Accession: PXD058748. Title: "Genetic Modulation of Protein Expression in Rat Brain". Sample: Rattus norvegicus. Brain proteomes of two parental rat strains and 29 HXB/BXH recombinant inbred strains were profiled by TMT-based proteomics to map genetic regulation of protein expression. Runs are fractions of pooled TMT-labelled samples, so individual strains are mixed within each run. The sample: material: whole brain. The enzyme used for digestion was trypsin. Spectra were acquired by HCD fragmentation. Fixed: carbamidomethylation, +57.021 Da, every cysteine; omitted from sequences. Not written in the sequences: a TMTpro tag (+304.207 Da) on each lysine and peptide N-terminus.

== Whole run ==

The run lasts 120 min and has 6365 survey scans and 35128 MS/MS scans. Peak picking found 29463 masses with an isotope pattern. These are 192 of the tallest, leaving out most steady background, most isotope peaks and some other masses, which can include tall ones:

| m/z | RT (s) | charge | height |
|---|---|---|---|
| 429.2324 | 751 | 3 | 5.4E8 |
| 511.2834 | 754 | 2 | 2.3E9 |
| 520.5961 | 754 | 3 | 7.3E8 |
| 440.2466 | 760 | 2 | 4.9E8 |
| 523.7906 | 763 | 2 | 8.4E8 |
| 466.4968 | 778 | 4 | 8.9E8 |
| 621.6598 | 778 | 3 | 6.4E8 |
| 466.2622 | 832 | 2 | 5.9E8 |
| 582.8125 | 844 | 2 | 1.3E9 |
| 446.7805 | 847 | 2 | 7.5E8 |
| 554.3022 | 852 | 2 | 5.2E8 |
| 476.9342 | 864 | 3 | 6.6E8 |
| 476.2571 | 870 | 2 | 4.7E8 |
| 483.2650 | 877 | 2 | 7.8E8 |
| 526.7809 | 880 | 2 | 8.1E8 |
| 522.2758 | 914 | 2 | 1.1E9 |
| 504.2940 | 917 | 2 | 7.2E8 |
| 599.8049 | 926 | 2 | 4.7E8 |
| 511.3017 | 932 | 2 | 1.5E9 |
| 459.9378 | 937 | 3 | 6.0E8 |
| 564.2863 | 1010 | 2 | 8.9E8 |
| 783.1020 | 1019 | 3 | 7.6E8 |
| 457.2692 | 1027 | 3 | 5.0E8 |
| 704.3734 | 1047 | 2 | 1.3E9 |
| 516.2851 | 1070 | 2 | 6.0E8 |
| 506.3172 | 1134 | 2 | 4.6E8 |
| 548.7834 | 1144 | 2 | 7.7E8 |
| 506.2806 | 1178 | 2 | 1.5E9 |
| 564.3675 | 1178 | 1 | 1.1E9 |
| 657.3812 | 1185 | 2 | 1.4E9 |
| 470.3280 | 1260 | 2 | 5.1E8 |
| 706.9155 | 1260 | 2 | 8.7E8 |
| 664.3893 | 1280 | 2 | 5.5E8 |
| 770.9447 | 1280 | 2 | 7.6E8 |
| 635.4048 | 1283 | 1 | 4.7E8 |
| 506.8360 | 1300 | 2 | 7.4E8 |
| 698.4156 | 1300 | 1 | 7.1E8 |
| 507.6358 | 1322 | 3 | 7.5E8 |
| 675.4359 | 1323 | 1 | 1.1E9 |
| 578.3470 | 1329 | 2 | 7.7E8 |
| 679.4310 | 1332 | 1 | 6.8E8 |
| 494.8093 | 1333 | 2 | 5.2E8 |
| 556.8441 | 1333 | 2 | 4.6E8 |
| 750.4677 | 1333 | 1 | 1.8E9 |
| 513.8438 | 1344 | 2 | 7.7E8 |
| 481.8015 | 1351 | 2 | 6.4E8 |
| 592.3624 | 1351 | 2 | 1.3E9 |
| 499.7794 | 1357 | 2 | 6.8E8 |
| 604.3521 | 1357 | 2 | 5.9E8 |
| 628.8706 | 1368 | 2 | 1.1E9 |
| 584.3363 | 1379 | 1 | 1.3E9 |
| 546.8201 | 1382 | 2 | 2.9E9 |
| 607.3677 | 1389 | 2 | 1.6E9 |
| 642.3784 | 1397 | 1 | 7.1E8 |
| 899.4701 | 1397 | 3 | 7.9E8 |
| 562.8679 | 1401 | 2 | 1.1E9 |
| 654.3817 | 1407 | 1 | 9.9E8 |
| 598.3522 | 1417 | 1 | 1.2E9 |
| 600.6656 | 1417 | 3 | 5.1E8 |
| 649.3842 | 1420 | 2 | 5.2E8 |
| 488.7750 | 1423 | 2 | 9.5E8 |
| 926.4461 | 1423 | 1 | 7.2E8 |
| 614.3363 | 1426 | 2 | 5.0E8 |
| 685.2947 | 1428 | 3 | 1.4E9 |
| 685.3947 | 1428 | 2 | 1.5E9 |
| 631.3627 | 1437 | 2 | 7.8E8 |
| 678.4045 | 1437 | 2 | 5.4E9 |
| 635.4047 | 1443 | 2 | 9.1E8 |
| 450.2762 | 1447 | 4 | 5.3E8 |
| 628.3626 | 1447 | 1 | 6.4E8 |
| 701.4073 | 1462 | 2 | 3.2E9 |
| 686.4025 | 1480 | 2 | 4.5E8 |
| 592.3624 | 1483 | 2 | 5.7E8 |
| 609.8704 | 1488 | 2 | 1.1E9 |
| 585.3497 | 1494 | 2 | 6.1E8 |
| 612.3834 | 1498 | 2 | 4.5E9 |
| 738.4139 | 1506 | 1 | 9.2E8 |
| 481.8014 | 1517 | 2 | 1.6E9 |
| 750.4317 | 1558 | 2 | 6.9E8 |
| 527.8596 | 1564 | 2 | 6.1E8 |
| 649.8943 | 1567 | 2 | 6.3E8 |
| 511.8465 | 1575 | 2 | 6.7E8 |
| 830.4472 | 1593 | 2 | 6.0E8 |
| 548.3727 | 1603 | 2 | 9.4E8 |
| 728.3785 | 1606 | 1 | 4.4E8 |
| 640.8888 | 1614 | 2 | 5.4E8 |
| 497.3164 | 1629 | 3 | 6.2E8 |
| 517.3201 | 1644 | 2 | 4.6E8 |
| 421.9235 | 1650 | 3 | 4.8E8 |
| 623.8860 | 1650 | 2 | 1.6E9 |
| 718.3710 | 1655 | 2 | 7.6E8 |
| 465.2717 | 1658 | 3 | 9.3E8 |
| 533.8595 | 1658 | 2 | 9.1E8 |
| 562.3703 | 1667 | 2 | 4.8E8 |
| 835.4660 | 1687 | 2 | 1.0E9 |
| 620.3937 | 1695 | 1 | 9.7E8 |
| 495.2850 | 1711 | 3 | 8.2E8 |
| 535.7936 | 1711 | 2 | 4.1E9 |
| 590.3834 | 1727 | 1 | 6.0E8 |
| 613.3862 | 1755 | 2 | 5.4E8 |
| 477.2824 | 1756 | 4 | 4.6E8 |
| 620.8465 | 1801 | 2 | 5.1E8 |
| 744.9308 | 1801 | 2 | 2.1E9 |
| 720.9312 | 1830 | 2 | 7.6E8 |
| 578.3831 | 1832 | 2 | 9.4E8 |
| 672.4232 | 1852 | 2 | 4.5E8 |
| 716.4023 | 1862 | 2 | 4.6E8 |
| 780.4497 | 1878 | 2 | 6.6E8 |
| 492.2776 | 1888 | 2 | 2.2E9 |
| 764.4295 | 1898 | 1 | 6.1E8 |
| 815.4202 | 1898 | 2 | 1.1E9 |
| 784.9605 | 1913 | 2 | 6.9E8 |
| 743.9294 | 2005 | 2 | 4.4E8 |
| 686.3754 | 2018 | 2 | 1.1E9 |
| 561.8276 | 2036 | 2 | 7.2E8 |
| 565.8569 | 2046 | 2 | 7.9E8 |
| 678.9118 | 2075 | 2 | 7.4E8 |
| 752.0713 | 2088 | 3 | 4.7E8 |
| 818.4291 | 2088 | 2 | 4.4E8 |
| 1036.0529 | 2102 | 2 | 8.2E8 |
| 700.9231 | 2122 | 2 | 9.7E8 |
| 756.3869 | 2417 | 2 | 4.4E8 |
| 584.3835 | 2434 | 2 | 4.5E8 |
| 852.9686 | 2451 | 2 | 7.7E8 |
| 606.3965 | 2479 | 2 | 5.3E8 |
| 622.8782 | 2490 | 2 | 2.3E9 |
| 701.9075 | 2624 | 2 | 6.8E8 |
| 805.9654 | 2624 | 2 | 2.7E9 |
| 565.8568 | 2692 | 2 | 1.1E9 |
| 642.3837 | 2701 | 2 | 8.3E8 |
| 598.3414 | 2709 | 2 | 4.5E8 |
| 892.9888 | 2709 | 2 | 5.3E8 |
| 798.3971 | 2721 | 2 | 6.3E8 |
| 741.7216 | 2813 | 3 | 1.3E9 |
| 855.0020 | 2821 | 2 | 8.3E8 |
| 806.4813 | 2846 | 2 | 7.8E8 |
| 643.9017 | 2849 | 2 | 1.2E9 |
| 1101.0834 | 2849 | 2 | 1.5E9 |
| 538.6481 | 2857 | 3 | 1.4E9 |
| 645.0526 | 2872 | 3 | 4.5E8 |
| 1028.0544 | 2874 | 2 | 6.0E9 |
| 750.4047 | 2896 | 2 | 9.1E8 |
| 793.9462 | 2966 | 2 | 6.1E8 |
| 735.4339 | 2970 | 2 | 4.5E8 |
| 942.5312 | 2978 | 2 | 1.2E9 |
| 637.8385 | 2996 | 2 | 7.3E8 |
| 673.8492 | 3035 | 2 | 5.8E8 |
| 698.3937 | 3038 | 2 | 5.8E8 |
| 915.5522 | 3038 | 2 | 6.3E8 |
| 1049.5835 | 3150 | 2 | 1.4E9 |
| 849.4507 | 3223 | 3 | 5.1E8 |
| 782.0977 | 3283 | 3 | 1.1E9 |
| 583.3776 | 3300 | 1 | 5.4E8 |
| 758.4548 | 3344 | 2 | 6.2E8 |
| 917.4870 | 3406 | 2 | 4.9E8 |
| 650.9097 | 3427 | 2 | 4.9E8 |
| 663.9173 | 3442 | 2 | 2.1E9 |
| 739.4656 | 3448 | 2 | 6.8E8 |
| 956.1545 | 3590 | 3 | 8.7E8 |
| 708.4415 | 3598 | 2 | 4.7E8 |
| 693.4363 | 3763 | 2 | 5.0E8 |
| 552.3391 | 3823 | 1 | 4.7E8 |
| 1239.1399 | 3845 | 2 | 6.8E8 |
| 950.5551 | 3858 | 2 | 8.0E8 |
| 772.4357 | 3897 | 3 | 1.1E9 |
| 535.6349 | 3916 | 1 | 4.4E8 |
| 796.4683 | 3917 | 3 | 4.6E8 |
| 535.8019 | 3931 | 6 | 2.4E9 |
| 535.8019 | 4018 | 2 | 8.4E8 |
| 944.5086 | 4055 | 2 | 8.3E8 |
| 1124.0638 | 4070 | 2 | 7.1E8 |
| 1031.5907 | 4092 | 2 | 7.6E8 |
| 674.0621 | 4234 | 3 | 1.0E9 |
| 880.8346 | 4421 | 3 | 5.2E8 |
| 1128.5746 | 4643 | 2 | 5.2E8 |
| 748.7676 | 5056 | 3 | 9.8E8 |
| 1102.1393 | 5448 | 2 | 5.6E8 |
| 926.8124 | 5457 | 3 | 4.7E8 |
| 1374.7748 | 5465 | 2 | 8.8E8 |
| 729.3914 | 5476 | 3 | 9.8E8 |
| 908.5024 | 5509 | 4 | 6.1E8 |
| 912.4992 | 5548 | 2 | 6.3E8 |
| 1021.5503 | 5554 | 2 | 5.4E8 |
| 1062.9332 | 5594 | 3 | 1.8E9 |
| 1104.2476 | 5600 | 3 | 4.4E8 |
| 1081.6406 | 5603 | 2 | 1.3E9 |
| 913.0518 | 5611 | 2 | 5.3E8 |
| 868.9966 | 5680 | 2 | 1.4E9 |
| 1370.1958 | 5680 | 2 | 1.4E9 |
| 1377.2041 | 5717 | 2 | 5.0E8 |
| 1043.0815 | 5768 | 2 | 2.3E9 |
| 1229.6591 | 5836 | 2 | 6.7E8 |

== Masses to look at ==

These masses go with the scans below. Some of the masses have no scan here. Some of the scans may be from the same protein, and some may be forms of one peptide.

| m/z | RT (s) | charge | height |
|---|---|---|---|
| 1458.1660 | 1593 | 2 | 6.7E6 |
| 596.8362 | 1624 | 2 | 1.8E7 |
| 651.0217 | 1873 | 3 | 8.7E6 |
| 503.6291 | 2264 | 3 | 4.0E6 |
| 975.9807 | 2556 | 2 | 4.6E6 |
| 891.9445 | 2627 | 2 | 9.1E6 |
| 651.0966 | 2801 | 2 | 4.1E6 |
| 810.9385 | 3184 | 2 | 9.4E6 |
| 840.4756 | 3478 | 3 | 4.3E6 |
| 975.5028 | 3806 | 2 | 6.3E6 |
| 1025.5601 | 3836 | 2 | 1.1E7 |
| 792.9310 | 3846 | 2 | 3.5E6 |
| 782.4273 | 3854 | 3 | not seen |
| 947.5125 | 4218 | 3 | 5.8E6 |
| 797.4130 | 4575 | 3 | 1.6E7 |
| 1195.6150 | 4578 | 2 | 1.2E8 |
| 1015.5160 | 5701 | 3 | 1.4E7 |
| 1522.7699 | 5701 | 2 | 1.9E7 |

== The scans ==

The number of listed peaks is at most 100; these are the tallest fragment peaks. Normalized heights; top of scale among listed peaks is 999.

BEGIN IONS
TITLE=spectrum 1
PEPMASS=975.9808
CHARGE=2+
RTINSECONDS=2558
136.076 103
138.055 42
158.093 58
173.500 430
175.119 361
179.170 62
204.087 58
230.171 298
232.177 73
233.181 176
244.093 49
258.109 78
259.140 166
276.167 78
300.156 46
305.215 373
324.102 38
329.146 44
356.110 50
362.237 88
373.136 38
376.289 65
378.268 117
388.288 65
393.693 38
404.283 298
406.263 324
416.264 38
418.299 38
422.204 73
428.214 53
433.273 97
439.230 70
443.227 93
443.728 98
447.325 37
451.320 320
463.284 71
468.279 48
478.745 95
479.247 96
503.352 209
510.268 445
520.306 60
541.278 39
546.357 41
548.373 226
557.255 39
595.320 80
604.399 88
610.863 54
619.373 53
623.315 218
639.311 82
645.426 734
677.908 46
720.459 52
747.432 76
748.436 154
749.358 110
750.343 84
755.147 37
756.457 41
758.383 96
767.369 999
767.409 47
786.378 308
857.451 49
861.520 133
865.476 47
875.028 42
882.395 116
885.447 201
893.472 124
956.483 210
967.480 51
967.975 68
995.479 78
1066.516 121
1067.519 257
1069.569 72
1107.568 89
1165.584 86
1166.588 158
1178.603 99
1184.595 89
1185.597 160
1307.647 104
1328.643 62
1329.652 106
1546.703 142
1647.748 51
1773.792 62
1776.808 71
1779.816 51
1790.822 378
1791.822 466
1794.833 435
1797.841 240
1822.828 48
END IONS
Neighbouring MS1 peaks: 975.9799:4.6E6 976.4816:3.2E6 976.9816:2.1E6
Candidate: TGCYVALDQEAYTR
How sure: 0.99
Source protein: Arachidonate--CoA ligase (Slc27a4, A6JTS4)
Peak annotations: imm Y (136.08), y1-NH3 (158.09), y1 (175.12), y2-NH3 (259.14), y2 (276.17), internal ALD (300.16), tag ion (305.22), internal QEA (329.15), internal DQE (373.14), a1 (378.27), b1 (406.26), y3-NH3 (422.20), internal ALDQ (428.21), y3 (439.23), b2 (463.28), y4 (510.27), a3 (595.32), b3 (623.32), y5 (639.31), y6-H2O (749.36), y6-NH3 (750.34), a4 (758.38), y6 (767.37), b4 (786.38), a5 (857.45), y7 (882.40), b5 (885.45), b6 (956.48), y8 (995.48), y9 (1066.52), b7 (1069.57), y10 (1165.58), b8-H2O (1166.59), b8 (1184.60), y11 (1328.64)
Probable second peptide in the scan: VVTCEVDAEPPK (2+), giving y1 (451.32), b2 (503.35), y2 (548.37), b3 (604.40), y3 (645.43), b5 (893.47), b7 (1107.57), b8 (1178.60), b9 (1307.65)

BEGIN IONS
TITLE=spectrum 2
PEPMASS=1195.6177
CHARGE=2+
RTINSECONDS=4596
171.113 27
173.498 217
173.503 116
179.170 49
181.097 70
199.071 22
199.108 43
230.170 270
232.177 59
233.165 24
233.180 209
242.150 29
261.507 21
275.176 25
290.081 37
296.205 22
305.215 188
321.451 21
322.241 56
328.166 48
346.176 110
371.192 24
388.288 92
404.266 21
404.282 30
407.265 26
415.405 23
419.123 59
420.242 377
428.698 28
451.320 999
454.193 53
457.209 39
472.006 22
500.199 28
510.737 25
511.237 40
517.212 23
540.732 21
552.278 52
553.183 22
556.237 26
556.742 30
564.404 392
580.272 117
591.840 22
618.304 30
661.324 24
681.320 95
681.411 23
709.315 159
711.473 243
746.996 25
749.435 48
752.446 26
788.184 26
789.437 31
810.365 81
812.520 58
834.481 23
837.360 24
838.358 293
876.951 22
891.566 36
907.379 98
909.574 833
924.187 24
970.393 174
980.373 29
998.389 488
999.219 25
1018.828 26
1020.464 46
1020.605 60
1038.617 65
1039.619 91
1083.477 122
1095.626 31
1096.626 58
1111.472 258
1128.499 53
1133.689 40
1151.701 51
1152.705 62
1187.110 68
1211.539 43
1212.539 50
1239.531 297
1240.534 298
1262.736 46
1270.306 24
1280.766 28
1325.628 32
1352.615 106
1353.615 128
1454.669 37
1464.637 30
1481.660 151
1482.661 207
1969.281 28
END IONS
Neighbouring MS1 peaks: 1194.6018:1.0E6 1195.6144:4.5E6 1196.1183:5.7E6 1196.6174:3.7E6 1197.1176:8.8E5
Candidate: DCEECIQLEPTFIK
How sure: 0.99
Source protein: Stress-induced-phosphoprotein 1 (Stip1, O35814)
Peak annotations: internal PT-CO (171.11), internal PT-H2O (181.10), internal PT (199.11), internal IQ (242.15), internal CE (290.08), tag ion (305.22), internal PTF-H2O (328.17), internal PTF (346.18), internal QLE (371.19), internal CEE (419.12), b1 (420.24), y1 (451.32), a2 (552.28), y2 (564.40), b2 (580.27), a3 (681.32), b3 (709.32), y3 (711.47), a4 (810.37), y4 (812.52), b4 (838.36), y5-H2O (891.57), y5 (909.57), a5 (970.39), b5-H2O (980.37), b5 (998.39), y6-H2O (1020.61), y6 (1038.62), a6 (1083.48), b6 (1111.47), y7-H2O (1133.69), y7 (1151.70), y7 iso1 (1152.71), precursor-NH3^2 (1187.11), a7 (1211.54), a7 iso1 (1212.54), b7 (1239.53), b7 iso1 (1240.53), y8-NH3 (1262.74), b8 (1352.62), b8 iso1 (1353.62), b9-NH3 (1464.64), b9 (1481.66), b9 iso1 (1482.66)

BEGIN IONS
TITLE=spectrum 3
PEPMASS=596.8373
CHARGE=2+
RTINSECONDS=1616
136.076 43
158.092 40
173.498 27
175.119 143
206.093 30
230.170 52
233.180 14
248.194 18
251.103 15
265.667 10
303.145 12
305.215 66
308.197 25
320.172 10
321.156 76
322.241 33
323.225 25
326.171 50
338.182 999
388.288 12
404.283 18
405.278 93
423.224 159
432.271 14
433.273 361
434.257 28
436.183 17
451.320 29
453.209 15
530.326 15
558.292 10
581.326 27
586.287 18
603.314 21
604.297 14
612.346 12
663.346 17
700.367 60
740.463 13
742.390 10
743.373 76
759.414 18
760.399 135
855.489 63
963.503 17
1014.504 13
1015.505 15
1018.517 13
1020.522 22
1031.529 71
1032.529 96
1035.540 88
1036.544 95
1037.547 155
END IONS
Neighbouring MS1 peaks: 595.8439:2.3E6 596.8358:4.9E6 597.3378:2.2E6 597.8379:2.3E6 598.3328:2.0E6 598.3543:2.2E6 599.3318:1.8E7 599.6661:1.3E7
Candidate: QPPLDYR
How sure: 0.98
Source protein: Membrane-associated guanylate kinase, WW and PDZ domain-containing protein 2 (Magi2, O88382)
Peak annotations: imm Y (136.08), y1-NH3 (158.09), y1 (175.12), tag ion (305.22), internal PPL (308.20), y2-H2O (320.17), y2-NH3 (321.16), internal PLD (326.17), y2 (338.18), a1 (405.28), internal PPLD (423.22), b1 (433.27), y3-NH3 (436.18), y3 (453.21), b2 (530.33), internal PPLDY (586.29), y5 (663.35), b4 (740.46), y6-H2O (742.39), y6-NH3 (743.37), y6 (760.40), b5 (855.49)

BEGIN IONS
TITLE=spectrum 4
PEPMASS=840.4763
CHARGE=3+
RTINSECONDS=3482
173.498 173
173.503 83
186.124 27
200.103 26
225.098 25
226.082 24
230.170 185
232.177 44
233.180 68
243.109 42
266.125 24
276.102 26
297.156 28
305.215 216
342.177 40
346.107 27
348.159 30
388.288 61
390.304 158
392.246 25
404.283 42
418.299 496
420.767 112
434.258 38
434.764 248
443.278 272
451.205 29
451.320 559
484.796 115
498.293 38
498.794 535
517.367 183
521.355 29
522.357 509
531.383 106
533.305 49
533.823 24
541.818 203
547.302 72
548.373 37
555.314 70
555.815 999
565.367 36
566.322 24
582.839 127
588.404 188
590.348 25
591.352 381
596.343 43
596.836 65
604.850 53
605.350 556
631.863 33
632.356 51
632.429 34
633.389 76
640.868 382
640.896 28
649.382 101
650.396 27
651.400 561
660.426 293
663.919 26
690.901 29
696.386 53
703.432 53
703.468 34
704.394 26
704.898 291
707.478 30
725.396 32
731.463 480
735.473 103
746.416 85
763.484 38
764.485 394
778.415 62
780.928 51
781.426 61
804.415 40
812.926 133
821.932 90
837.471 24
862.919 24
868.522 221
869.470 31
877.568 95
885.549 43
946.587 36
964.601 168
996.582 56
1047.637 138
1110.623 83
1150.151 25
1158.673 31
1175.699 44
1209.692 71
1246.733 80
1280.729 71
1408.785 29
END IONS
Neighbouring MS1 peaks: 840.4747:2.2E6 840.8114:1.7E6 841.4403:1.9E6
Candidate: ILEAHQNVAQM[Oxidation]SLIEAK
How sure: 0.99
Source protein: FERM domain containing kindlin 2 (Fermt2, A0A8I6G699)
Peak annotations: internal AQ (200.10), internal QN (243.11), internal HQ (266.13), internal QM[Oxidation] (276.10), tag ion (305.22), internal QNV (342.18), internal M[Oxidation]SL (348.16), a1 (390.30), b1 (418.30), b5^2 (434.76), internal AHQN (451.21), y1 (451.32), b6^2 (498.79), y2 (522.36), b2 (531.38), b7-NH3^2 (547.30), b7^2 (555.82), b8-H2O^2 (596.34), b8-NH3^2 (596.84), b8^2 (605.35), b9-H2O^2 (631.86), b9-NH3^2 (632.36), a3 (632.43), y3-H2O (633.39), b9^2 (640.87), y3 (651.40), b3 (660.43), b10-NH3^2 (696.39), a4 (703.47), b10^2 (704.90), b4 (731.46), y4 (764.49), b11^2 (778.42), b12-H2O^2 (812.93), b12^2 (821.93), b5 (868.52), b13-H2O^2 (869.47), y5 (877.57), y6-H2O (946.59), y6 (964.60), b6 (996.58), y7-CH4SO (1047.64), b7 (1110.62), y8-CH4SO (1175.70), b8 (1209.69), y9-CH4SO (1246.73), b9 (1280.73), b10 (1408.79)

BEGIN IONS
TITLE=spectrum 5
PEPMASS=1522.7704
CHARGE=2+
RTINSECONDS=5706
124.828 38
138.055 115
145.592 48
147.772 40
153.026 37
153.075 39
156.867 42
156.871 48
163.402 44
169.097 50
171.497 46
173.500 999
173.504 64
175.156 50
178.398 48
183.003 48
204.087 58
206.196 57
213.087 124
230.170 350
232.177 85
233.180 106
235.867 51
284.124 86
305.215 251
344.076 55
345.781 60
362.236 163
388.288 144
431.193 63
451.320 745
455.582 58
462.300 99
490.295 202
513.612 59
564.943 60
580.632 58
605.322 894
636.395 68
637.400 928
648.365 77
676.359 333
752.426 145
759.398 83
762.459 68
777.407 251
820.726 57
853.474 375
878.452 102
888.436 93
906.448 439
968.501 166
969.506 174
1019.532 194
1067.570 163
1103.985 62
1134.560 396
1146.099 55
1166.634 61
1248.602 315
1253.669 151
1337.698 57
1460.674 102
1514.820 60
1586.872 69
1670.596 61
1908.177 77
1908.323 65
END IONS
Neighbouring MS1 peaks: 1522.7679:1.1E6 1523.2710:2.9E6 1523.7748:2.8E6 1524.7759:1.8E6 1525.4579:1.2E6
Candidate: GQDATELDNPDAFLSVVDTDWK
How sure: 0.99
Source protein: Isoform 2 of Protein NDRG4 (Ndrg4, Q9Z2L9-2) (or a close relative)
Peak annotations: internal PD (213.09), internal PDA (284.12), tag ion (305.22), b1 (362.24), internal PDAF (431.19), y1 (451.32), a2 (462.30), b2 (490.30), b3 (605.32), y2 (637.40), a4 (648.37), b4 (676.36), y3 (752.43), b5-H2O (759.40), b5 (777.41), y4 (853.47), a6 (878.45), b6-H2O (888.44), b6 (906.45), y5 (968.50), y5 iso1 (969.51), b7 (1019.53), y6 (1067.57), b8 (1134.56), y7 (1166.63), b9 (1248.60), y8 (1253.67), b11 (1460.67)

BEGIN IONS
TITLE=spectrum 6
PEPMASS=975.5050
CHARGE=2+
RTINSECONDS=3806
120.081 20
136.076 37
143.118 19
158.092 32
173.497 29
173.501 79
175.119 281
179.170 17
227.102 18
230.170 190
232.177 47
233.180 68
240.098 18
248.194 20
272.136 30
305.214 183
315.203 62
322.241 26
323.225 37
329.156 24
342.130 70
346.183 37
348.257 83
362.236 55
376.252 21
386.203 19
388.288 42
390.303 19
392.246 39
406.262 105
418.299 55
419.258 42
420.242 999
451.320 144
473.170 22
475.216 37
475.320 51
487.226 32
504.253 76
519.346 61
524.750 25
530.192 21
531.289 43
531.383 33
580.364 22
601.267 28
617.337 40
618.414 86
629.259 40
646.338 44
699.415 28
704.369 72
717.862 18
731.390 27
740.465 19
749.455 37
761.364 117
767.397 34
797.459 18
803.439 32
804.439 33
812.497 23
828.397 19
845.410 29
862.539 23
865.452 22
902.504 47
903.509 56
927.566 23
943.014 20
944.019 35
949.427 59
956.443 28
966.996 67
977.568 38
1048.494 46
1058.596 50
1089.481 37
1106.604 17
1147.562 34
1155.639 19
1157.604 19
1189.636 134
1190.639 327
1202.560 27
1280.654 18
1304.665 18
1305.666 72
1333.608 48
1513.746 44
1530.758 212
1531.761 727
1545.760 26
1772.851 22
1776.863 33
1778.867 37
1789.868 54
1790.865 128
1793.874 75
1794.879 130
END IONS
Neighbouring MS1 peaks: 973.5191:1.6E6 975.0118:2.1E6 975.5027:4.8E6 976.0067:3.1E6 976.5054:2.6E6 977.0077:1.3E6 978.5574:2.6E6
Candidate: DPEDMGVVVSLGTGNR
How sure: 0.90
Source protein: Double-stranded RNA-specific adenosine deaminase (Adar, P55266)
Peak annotations: y1-NH3 (158.09), y1 (175.12), y2-NH3 (272.14), tag ion (305.21), y3-NH3 (329.16), internal PED (342.13), y3 (346.18), a1 (392.25), b1 (420.24), internal PEDM (473.17), y5-NH3 (487.23), y5 (504.25), internal PEDMG (530.19), y6 (617.34), internal PEDMGV (629.26), b3 (646.34), y7 (704.37), b4 (761.36), y8 (803.44), y8 iso1 (804.44), y9 (902.50), b6 (949.43), b7 (1048.49), y11 (1058.60), b8 (1147.56), y12 (1189.64), y13 (1304.67), y15 (1530.76)
Probable second peptide in the scan: TLVMLDEQGEQLDR (2+), giving b2 (519.35), y4 (531.29), b3 (618.41), b4 (749.46), y7 (845.41), b5 (862.54), b6 (977.57), y9 (1089.48), b7 (1106.60), y10 (1202.56), y11 (1333.61), y13 (1545.76)

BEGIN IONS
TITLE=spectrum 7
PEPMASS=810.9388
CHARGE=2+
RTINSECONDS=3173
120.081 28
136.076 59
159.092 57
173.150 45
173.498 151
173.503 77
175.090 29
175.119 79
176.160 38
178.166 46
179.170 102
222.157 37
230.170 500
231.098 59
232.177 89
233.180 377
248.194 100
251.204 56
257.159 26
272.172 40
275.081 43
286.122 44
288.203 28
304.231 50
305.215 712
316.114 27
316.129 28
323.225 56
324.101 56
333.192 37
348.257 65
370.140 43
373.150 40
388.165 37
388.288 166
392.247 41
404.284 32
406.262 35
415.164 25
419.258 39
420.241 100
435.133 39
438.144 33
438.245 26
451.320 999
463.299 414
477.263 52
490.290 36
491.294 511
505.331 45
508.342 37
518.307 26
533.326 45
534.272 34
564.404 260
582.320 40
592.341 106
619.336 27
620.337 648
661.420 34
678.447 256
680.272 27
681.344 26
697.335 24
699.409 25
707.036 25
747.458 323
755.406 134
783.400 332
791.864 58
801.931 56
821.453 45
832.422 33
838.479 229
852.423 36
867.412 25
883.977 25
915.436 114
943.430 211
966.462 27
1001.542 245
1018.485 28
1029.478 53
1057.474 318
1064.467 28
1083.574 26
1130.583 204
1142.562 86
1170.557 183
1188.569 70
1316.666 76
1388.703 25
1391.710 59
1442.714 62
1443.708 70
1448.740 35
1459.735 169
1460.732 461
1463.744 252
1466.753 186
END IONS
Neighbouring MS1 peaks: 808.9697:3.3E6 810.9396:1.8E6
Candidate: WEYCNLK
How sure: 0.99
Source protein: Plasminogen (Plg, Q01177)
Peak annotations: imm Y (136.08), imm W (159.09), internal CN (275.08), tag ion (305.22), internal YC (324.10), internal CNL (388.17), internal YCN (438.14), y1 (451.32), a1 (463.30), b1 (491.29), y2 (564.40), a2 (592.34), b2 (620.34), y3-NH3 (661.42), y3 (678.45), a3 (755.41), b3 (783.40), precursor-H2O^2 (801.93), y4-NH3 (821.45), y4 (838.48), a4 (915.44), b4 (943.43), y5 (1001.54), a5 (1029.48), b5 (1057.47), y6 (1130.58), a6 (1142.56), b6 (1170.56)

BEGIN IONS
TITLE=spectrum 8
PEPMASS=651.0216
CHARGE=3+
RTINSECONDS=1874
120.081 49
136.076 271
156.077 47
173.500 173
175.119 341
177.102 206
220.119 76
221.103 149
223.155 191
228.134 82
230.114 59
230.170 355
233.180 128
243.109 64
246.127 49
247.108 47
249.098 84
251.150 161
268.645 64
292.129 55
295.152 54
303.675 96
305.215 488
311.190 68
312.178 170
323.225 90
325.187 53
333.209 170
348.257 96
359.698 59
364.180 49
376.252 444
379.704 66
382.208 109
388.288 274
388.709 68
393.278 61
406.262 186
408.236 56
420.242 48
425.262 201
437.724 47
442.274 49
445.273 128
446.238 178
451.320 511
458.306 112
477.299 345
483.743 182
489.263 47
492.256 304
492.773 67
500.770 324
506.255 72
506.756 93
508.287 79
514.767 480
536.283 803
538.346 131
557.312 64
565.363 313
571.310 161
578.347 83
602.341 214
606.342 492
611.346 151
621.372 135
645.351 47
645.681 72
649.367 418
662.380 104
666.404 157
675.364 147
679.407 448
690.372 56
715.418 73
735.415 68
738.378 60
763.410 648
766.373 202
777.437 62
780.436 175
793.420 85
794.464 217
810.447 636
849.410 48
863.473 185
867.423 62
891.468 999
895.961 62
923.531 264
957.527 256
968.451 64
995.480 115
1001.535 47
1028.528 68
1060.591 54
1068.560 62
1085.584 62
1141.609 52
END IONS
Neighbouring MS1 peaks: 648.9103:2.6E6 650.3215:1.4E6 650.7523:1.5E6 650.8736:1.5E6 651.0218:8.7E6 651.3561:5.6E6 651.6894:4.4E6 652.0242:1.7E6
Candidate: ACINQHLMNNK
How sure: 0.99
Source protein: E3 ubiquitin-protein ligase RNF123 (Rnf123, D3ZXK7)
Peak annotations: internal HL-CO (223.16), internal IN (228.13), internal NQ (243.11), internal HL (251.15), tag ion (305.22), a1 (348.26), b1 (376.25), y1 (451.32), b6-NH3^2 (506.26), a2 (508.29), b6^2 (514.77), b2 (536.28), y2 (565.36), b7^2 (571.31), a3 (621.37), precursor-NH3^3 (645.35), precursor-NH3^3 iso1 (645.68), b3 (649.37), y3-NH3 (662.38), y3 (679.41), a4 (735.42), b4 (763.41), y4-NH3 (793.42), y4 (810.45), a5 (863.47), b5 (891.47), y5 (923.53), b6 (1028.53), y6 (1060.59), b7 (1141.61)
Probable second peptide in the scan: TAECTQYQQILHR (3+), giving y1 (175.12), y2 (312.18), y3 (425.26), b2 (477.30), y4 (538.35), b3 (606.34), y5 (666.40), b4 (766.37), y6 (794.46), b5 (867.42), y7 (957.53), b6 (995.48), y8 (1085.58)

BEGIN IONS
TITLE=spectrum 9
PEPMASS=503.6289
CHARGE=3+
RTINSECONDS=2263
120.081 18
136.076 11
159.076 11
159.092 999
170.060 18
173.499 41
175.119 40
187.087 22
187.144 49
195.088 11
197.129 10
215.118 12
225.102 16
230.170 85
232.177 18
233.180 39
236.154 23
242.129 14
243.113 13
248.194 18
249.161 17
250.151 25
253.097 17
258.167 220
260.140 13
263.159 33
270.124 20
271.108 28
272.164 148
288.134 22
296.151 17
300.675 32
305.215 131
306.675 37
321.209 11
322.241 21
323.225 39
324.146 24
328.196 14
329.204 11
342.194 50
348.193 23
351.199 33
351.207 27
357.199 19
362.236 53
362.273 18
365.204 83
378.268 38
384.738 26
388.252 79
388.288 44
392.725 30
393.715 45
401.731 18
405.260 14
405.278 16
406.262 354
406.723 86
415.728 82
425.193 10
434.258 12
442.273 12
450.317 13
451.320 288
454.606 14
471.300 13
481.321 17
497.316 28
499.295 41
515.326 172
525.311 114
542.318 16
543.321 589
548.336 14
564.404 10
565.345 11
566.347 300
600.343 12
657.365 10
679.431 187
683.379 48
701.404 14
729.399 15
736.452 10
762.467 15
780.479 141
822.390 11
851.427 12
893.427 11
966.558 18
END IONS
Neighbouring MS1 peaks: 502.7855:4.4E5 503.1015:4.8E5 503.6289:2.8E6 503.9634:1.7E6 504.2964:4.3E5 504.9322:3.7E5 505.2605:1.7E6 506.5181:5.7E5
Candidate: THWTLDK
How sure: 0.99
Source protein: FERM domain containing kindlin 2 (Fermt2, A0A8I6G699)
Peak annotations: imm W (159.09), internal WT-CO (260.14), b2-H2O^2 (263.16), internal WT-H2O (270.12), b2^2 (272.16), internal WT (288.13), internal HW-CO (296.15), tag ion (305.22), internal HW (324.15), b3^2 (365.20), a1 (378.27), b1 (406.26), b4-H2O^2 (406.72), b4^2 (415.73), internal HWT (425.19), y1 (451.32), a2 (515.33), b2-H2O (525.31), b2 (543.32), y2-H2O (548.34), y2 (566.35), y3 (679.43), a3 (701.40), b3 (729.40), y4-H2O (762.47), y4 (780.48), y5 (966.56)

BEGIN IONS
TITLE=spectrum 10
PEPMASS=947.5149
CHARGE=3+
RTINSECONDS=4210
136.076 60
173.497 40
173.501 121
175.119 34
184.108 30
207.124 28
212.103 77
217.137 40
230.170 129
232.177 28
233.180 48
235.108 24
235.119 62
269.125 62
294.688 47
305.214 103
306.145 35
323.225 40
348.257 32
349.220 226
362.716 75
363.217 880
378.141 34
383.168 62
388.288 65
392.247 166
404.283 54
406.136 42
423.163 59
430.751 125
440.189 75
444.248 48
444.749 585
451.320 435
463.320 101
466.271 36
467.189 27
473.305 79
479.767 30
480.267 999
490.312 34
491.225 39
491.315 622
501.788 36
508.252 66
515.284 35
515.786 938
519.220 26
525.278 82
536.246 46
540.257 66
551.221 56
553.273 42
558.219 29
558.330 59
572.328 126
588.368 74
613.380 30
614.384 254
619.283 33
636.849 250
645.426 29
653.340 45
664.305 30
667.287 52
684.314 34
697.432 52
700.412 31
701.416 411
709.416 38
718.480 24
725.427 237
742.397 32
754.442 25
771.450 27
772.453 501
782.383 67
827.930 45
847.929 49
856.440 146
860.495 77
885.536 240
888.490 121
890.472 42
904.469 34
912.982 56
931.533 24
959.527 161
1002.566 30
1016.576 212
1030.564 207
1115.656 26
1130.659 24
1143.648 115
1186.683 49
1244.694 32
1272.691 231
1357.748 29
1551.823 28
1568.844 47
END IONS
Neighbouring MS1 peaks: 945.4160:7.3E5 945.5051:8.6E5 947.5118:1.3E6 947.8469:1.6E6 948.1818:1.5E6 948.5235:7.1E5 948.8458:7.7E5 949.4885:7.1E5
Candidate: SVPHYAAIEPNGNGLMIASYK
How sure: 0.99
Source protein: NudC domain-containing protein 1 (Nudcd1, A0A9K3Y8F7)
Peak annotations: imm Y (136.08), internal PN-CO (184.11), internal PH-CO (207.12), internal PN (212.10), internal YA (235.11), internal PH (235.12), internal PNG (269.13), tag ion (305.21), internal YAA (306.15), b4^2 (363.22), internal PNGN (383.17), b1 (392.25), internal PNGNG (440.19), b5^2 (444.75), y1 (451.32), a2 (463.32), b2-H2O (473.31), b6^2 (480.27), b2 (491.32), b7^2 (515.79), internal PHYAA (540.26), internal PNGNGL (553.27), b8^2 (572.33), b3 (588.37), y2 (614.38), b9^2 (636.85), internal PHYAAI (653.34), a4 (697.43), y3 (701.42), b4 (725.43), b11^2 (742.40), y4-H2O (754.44), y4 (772.45), b13^2 (827.93), b14-NH3^2 (847.93), b14^2 (856.44), a5 (860.50), y5 (885.54), b5 (888.49), b15-NH3^2 (904.47), b15^2 (912.98), a6 (931.53), b6 (959.53), a7 (1002.57), y6 (1016.58), b7 (1030.56), a8 (1115.66), b8 (1143.65), y8 (1186.68), a9 (1244.69), b9 (1272.69), y10 (1357.75), y12-NH3 (1551.82), y12 (1568.84)

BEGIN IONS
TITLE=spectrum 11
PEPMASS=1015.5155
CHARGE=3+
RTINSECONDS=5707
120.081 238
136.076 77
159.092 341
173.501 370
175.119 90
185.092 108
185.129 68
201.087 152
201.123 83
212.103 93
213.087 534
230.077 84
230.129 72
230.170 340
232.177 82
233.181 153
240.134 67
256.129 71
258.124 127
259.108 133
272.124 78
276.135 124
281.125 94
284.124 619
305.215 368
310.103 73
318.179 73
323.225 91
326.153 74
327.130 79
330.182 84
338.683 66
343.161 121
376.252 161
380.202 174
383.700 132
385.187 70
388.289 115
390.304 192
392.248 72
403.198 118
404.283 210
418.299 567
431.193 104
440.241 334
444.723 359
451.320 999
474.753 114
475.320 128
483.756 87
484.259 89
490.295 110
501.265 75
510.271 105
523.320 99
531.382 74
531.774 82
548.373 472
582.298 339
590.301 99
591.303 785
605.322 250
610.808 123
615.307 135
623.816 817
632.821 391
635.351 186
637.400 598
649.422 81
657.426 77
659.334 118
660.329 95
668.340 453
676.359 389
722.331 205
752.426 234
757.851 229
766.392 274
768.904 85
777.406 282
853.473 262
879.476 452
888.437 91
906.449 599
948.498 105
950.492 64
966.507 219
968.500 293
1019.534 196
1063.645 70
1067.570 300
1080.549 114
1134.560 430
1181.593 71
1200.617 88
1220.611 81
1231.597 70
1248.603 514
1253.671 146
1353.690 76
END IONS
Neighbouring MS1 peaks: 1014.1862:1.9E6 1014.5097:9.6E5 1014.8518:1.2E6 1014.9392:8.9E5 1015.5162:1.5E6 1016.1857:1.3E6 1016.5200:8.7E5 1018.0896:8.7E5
The same neutral mass as scan 5, in a different charge state and at about the same time. Recurring here: scan 5's b9, y1, y2, y3, y4, y5, y6 and y8.
Candidate: GQDATELDNPDAFLSVVDTDWK
How sure: 0.99
Source protein: Isoform 2 of Protein NDRG4 (Ndrg4, Q9Z2L9-2) (or a close relative)
Peak annotations: imm F (120.08), imm W (159.09), internal PDA (284.12), tag ion (305.22), internal DNP (327.13), internal LDN (343.16), internal PDAF (431.19), y1 (451.32), b2 (490.30), b3 (605.32), y2 (637.40), b4-NH3 (659.33), b4 (676.36), y3 (752.43), b5 (777.41), y4 (853.47), b6-H2O (888.44), b6 (906.45), y5-H2O (950.49), y5 (968.50), b7 (1019.53), y6 (1067.57), b8 (1134.56), y19^2 (1220.61), b9 (1248.60), y8 (1253.67)

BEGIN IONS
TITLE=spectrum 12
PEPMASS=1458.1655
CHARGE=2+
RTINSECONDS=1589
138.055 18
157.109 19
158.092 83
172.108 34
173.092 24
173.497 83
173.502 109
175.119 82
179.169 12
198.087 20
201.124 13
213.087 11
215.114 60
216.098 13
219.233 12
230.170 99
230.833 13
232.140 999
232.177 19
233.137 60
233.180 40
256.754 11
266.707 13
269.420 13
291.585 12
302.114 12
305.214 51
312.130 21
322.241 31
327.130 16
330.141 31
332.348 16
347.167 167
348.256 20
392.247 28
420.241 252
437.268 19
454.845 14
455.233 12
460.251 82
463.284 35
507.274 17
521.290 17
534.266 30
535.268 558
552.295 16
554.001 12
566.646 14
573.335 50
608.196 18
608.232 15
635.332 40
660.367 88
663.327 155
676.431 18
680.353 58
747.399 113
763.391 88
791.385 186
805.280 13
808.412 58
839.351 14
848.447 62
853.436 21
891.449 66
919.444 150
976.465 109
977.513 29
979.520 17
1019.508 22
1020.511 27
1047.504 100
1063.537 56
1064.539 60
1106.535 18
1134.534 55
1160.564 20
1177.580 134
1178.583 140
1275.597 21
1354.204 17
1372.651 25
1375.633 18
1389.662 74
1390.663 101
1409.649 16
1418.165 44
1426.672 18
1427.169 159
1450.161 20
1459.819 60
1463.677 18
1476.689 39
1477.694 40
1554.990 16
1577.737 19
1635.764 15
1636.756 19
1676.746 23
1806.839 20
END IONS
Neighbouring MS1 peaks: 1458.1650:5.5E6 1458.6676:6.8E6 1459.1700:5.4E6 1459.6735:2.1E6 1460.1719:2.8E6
Candidate: DDQQQGASM[Oxidation]GTSPDNSQTSSLIDGR
How sure: 0.99
Source protein: Long-chain-fatty-acid--CoA ligase ACSBG1 (Acsbg1, Q924N5)
Peak annotations: y1-H2O (157.11), y1-NH3 (158.09), y1 (175.12), internal SQ-H2O (198.09), internal SL (201.12), internal PD (213.09), y2-NH3 (215.11), internal SQ (216.10), y2 (232.14), tag ion (305.21), internal PDN (327.13), y3-NH3 (330.14), y3 (347.17), a1 (392.25), b1 (420.24), y4 (460.25), a2 (507.27), b2 (535.27), y5 (573.34), a3 (635.33), y6 (660.37), b3 (663.33), y7 (747.40), a4 (763.39), b4 (791.39), y8 (848.45), a5 (891.45), b5 (919.44), b6 (976.47), a7 (1019.51), a7 iso1 (1020.51), b7 (1047.50), y10 (1063.54), y10 iso1 (1064.54), a8 (1106.54), b8 (1134.53), y11-NH3 (1160.56), y11 (1177.58), y11 iso1 (1178.58), b11-CH4SO (1375.63), y13 (1389.66), y13 iso1 (1390.66), y14 (1476.69), y14 iso1 (1477.69), y15 (1577.74)

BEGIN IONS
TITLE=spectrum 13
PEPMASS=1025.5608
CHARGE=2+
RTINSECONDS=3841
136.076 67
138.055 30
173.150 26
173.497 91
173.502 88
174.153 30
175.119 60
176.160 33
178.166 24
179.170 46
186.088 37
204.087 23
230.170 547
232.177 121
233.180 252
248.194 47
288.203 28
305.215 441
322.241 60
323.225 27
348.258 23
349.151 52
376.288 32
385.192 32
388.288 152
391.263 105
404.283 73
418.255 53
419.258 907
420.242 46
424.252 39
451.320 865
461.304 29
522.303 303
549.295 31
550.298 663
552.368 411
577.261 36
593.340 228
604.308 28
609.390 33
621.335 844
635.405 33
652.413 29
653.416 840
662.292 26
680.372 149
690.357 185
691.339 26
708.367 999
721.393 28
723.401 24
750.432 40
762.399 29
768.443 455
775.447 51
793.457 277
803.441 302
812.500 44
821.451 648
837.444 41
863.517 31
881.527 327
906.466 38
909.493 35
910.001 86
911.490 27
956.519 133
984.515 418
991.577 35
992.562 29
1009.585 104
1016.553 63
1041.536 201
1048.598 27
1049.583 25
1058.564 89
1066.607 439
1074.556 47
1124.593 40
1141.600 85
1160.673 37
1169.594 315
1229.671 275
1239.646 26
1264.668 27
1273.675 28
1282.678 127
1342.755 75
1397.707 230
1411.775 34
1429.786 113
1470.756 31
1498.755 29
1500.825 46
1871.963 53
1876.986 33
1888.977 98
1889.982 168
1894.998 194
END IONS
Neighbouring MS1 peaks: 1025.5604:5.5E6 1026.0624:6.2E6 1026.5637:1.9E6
Candidate: NMASLYGQLDTTK
How sure: 0.99
Source protein: Netrin-G1 (Ntng1, A6HV45)
Peak annotations: imm Y (136.08), internal GQ (186.09), tag ion (305.22), internal YGQ (349.15), a1 (391.26), b1 (419.26), y1 (451.32), a2 (522.30), b2 (550.30), y2 (552.37), a3 (593.34), b3-NH3 (604.31), b3 (621.34), y3-H2O (635.41), y3 (653.42), a4 (680.37), b4-H2O (690.36), b4-NH3 (691.34), b4 (708.37), y4-H2O (750.43), y4 (768.44), a5 (793.46), b5-H2O (803.44), b5 (821.45), y5-H2O (863.52), y5 (881.53), a6 (956.52), b6 (984.52), y6-H2O (991.58), y6-NH3 (992.56), y6 (1009.59), precursor-H2O^2 (1016.55), b7 (1041.54), y7-H2O (1048.60), y7-NH3 (1049.58), y7 (1066.61), a8 (1141.60), b8 (1169.59), y8 (1229.67), b9-H2O (1264.67), b9 (1282.68), y9 (1342.76), b10 (1397.71), y10-H2O (1411.78), y10 (1429.79), a11 (1470.76), b11 (1498.76), y11 (1500.83)

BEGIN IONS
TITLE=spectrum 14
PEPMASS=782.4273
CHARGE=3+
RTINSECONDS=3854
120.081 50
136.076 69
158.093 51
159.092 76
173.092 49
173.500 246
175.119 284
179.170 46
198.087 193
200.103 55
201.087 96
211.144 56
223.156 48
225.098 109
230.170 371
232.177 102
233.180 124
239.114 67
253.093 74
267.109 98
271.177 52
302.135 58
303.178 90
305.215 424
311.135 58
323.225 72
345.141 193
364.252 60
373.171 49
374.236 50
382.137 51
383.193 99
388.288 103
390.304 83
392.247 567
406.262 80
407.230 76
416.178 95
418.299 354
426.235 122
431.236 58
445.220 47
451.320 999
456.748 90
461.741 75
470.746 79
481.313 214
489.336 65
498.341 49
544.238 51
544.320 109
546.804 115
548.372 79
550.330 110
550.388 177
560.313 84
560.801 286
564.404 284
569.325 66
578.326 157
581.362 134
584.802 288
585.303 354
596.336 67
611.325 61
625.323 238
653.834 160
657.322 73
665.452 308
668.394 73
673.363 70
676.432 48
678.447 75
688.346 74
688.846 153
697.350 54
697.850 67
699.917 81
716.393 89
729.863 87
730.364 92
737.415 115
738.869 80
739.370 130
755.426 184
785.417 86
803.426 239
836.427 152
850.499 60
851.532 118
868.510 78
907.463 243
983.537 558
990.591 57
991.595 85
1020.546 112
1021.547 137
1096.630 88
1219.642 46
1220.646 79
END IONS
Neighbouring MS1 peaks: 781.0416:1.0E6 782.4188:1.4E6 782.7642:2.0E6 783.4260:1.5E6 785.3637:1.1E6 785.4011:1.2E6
Candidate: LYSSIDHEGSTWTIK
How sure: 0.99
Source protein: NudC domain-containing protein 1 (Nudcd1, A0A9K3Y8F7)
Peak annotations: imm Y (136.08), imm W (159.09), tag ion (305.22), internal DHE (382.14), a1 (390.30), b1 (418.30), y1 (451.32), b7^2 (560.80), y2 (564.40), b2 (581.36), b8^2 (625.32), b9^2 (653.83), y3 (665.45), b3 (668.39), y9-NH3^2 (673.36), b10-H2O^2 (688.35), b10^2 (697.35), b10^2 iso1 (697.85), b4-H2O (737.42), b11-H2O^2 (738.87), b11-H2O^2 iso1 (739.37), b4 (755.43), b5-H2O (850.50), y4 (851.53), b5 (868.51), b6 (983.54), y7 (1096.63)

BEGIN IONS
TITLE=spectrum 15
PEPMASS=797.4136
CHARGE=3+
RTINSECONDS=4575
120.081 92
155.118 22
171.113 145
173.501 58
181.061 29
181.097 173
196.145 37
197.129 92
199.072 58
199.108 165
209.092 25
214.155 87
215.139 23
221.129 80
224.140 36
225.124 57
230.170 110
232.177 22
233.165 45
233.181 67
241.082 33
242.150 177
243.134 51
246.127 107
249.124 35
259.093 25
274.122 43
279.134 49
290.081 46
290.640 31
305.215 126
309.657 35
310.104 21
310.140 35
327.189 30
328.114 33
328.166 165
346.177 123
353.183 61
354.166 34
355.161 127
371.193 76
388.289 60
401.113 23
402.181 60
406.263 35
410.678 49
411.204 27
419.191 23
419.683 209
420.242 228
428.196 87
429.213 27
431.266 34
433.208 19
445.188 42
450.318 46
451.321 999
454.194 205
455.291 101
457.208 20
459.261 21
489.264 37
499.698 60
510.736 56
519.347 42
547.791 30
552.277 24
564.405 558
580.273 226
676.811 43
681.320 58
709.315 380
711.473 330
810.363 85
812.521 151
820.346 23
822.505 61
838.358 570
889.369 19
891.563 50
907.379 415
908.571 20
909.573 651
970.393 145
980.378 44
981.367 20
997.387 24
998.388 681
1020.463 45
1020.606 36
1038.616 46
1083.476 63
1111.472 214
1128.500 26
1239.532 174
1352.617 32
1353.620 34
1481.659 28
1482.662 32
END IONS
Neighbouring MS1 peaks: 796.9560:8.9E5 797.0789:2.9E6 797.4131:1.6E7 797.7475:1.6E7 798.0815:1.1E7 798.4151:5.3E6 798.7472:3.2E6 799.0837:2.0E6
The same neutral mass as scan 2, in a different charge state and at about the same time. Recurring here: scan 2's b8, b9, y1, y2, y3, y4, y5 and y6.
Candidate: DCEECIQLEPTFIK
How sure: 0.99
Source protein: Stress-induced-phosphoprotein 1 (Stip1, O35814)
Peak annotations: imm F (120.08), internal PT-CO (171.11), internal PT-H2O (181.10), internal PT (199.11), internal IQ-CO (214.16), internal LE-CO (215.14), internal TF-CO (221.13), internal LE-H2O (225.12), internal EE-H2O (241.08), internal IQ (242.15), internal LE (243.13), internal CI-CO (246.13), internal TF (249.12), internal EE (259.09), internal CI (274.12), internal CE (290.08), tag ion (305.22), internal PTF-H2O (328.17), internal PTF (346.18), internal QLE-H2O (353.18), internal QLE (371.19), internal CIQ (402.18), b1 (420.24), y1 (451.32), y5^2 (455.29), internal PTFI (459.26), a2 (552.28), y2 (564.41), b2 (580.27), a3 (681.32), b3 (709.32), y3 (711.47), a4 (810.36), y4 (812.52), b4-H2O (820.35), b4 (838.36), y5-H2O (891.56), y5 (909.57), a5 (970.39), b5-H2O (980.38), b5 (998.39), y6-H2O (1020.61), y6 (1038.62), a6 (1083.48), b6 (1111.47), b7 (1239.53), b8 (1352.62), b8 iso1 (1353.62), b9 (1481.66), b9 iso1 (1482.66)

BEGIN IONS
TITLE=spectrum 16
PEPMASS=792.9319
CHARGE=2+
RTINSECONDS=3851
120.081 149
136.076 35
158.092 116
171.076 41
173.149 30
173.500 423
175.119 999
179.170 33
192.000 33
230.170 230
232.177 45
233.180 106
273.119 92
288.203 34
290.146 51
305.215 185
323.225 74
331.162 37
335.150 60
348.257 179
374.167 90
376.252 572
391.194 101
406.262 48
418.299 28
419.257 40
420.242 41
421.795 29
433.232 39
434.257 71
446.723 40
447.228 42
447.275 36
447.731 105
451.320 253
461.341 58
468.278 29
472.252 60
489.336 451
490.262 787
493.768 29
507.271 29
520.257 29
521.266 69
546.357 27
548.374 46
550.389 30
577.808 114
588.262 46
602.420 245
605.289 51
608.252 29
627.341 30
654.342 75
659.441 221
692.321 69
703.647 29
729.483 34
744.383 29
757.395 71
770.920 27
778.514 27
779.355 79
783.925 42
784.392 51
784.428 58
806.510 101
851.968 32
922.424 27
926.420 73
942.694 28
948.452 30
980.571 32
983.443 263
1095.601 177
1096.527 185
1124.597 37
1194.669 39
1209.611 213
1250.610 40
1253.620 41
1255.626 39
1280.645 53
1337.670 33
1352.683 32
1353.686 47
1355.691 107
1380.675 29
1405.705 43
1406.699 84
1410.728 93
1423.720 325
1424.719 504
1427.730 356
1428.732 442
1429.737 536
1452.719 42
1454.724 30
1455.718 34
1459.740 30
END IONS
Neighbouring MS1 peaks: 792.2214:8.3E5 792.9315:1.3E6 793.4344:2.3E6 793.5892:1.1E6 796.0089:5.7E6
Candidate: ALLGFSSDVTDR
How sure: 0.99
Source protein: Striatin (Strn, P70483)
Peak annotations: imm F (120.08), y1-NH3 (158.09), y1 (175.12), y2-NH3 (273.12), y2 (290.15), tag ion (305.22), a1 (348.26), y3-NH3 (374.17), b1 (376.25), y3 (391.19), a2 (461.34), y4-H2O (472.25), b2 (489.34), y4 (490.26), y5-NH3 (588.26), b3 (602.42), y5 (605.29), b4 (659.44), y6 (692.32), a5 (778.51), y7 (779.36), precursor-H2O^2 (783.93), precursor-H2O^2 iso1 (784.43), b5 (806.51), y8 (926.42), b7 (980.57), y9 (983.44), b8 (1095.60), y10 (1096.53), b9 (1194.67), y11 (1209.61)

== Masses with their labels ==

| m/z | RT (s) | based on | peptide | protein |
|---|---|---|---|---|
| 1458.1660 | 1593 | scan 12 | DDQQQGASM[Oxidation]GTSPDNSQTSSLIDGR | Acsbg1 |
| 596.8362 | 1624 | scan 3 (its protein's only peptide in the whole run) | QPPLDYR | Magi2 (rests on one peptide) |
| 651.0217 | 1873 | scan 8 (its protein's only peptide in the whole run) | ACINQHLMNNK | Rnf123 (rests on one peptide) |
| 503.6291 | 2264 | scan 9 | THWTLDK | Fermt2 |
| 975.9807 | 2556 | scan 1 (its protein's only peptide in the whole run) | TGCYVALDQEAYTR | Slc27a4 (rests on one peptide) |
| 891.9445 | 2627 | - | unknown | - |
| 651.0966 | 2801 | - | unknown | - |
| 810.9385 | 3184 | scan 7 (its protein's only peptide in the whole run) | WEYCNLK | Plg (rests on one peptide) |
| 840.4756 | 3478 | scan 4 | ILEAHQNVAQM[Oxidation]SLIEAK | Fermt2 |
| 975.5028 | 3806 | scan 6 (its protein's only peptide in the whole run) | DPEDMGVVVSLGTGNR | Adar (rests on one peptide) |
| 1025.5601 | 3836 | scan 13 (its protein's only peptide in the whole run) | NMASLYGQLDTTK | Ntng1 (rests on one peptide) |
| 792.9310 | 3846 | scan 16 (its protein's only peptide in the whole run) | ALLGFSSDVTDR | Strn (rests on one peptide) |
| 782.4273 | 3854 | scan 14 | LYSSIDHEGSTWTIK | Nudcd1 |
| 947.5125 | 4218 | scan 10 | SVPHYAAIEPNGNGLMIASYK | Nudcd1 |
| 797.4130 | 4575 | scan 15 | DCEECIQLEPTFIK | Stip1 |
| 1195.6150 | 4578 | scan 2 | DCEECIQLEPTFIK | Stip1 |
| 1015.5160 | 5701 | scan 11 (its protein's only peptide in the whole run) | GQDATELDNPDAFLSVVDTDWK | Ndrg4 (or a close relative) (rests on one peptide) |
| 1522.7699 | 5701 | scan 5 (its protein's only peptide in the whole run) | GQDATELDNPDAFLSVVDTDWK | Ndrg4 (or a close relative) (rests on one peptide) |

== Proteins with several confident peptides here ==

- Scans 4 and 9: 2 peptides of FERM domain containing kindlin 2 (Fermt2, A0A8I6G699). These scans cover residues 311-317 and 786-802 of its 927 residues.
- Scans 10 and 14: 2 peptides of NudC domain-containing protein 1 (Nudcd1, A0A9K3Y8F7). These scans cover residues 228-248 and 322-336 of its 580 residues.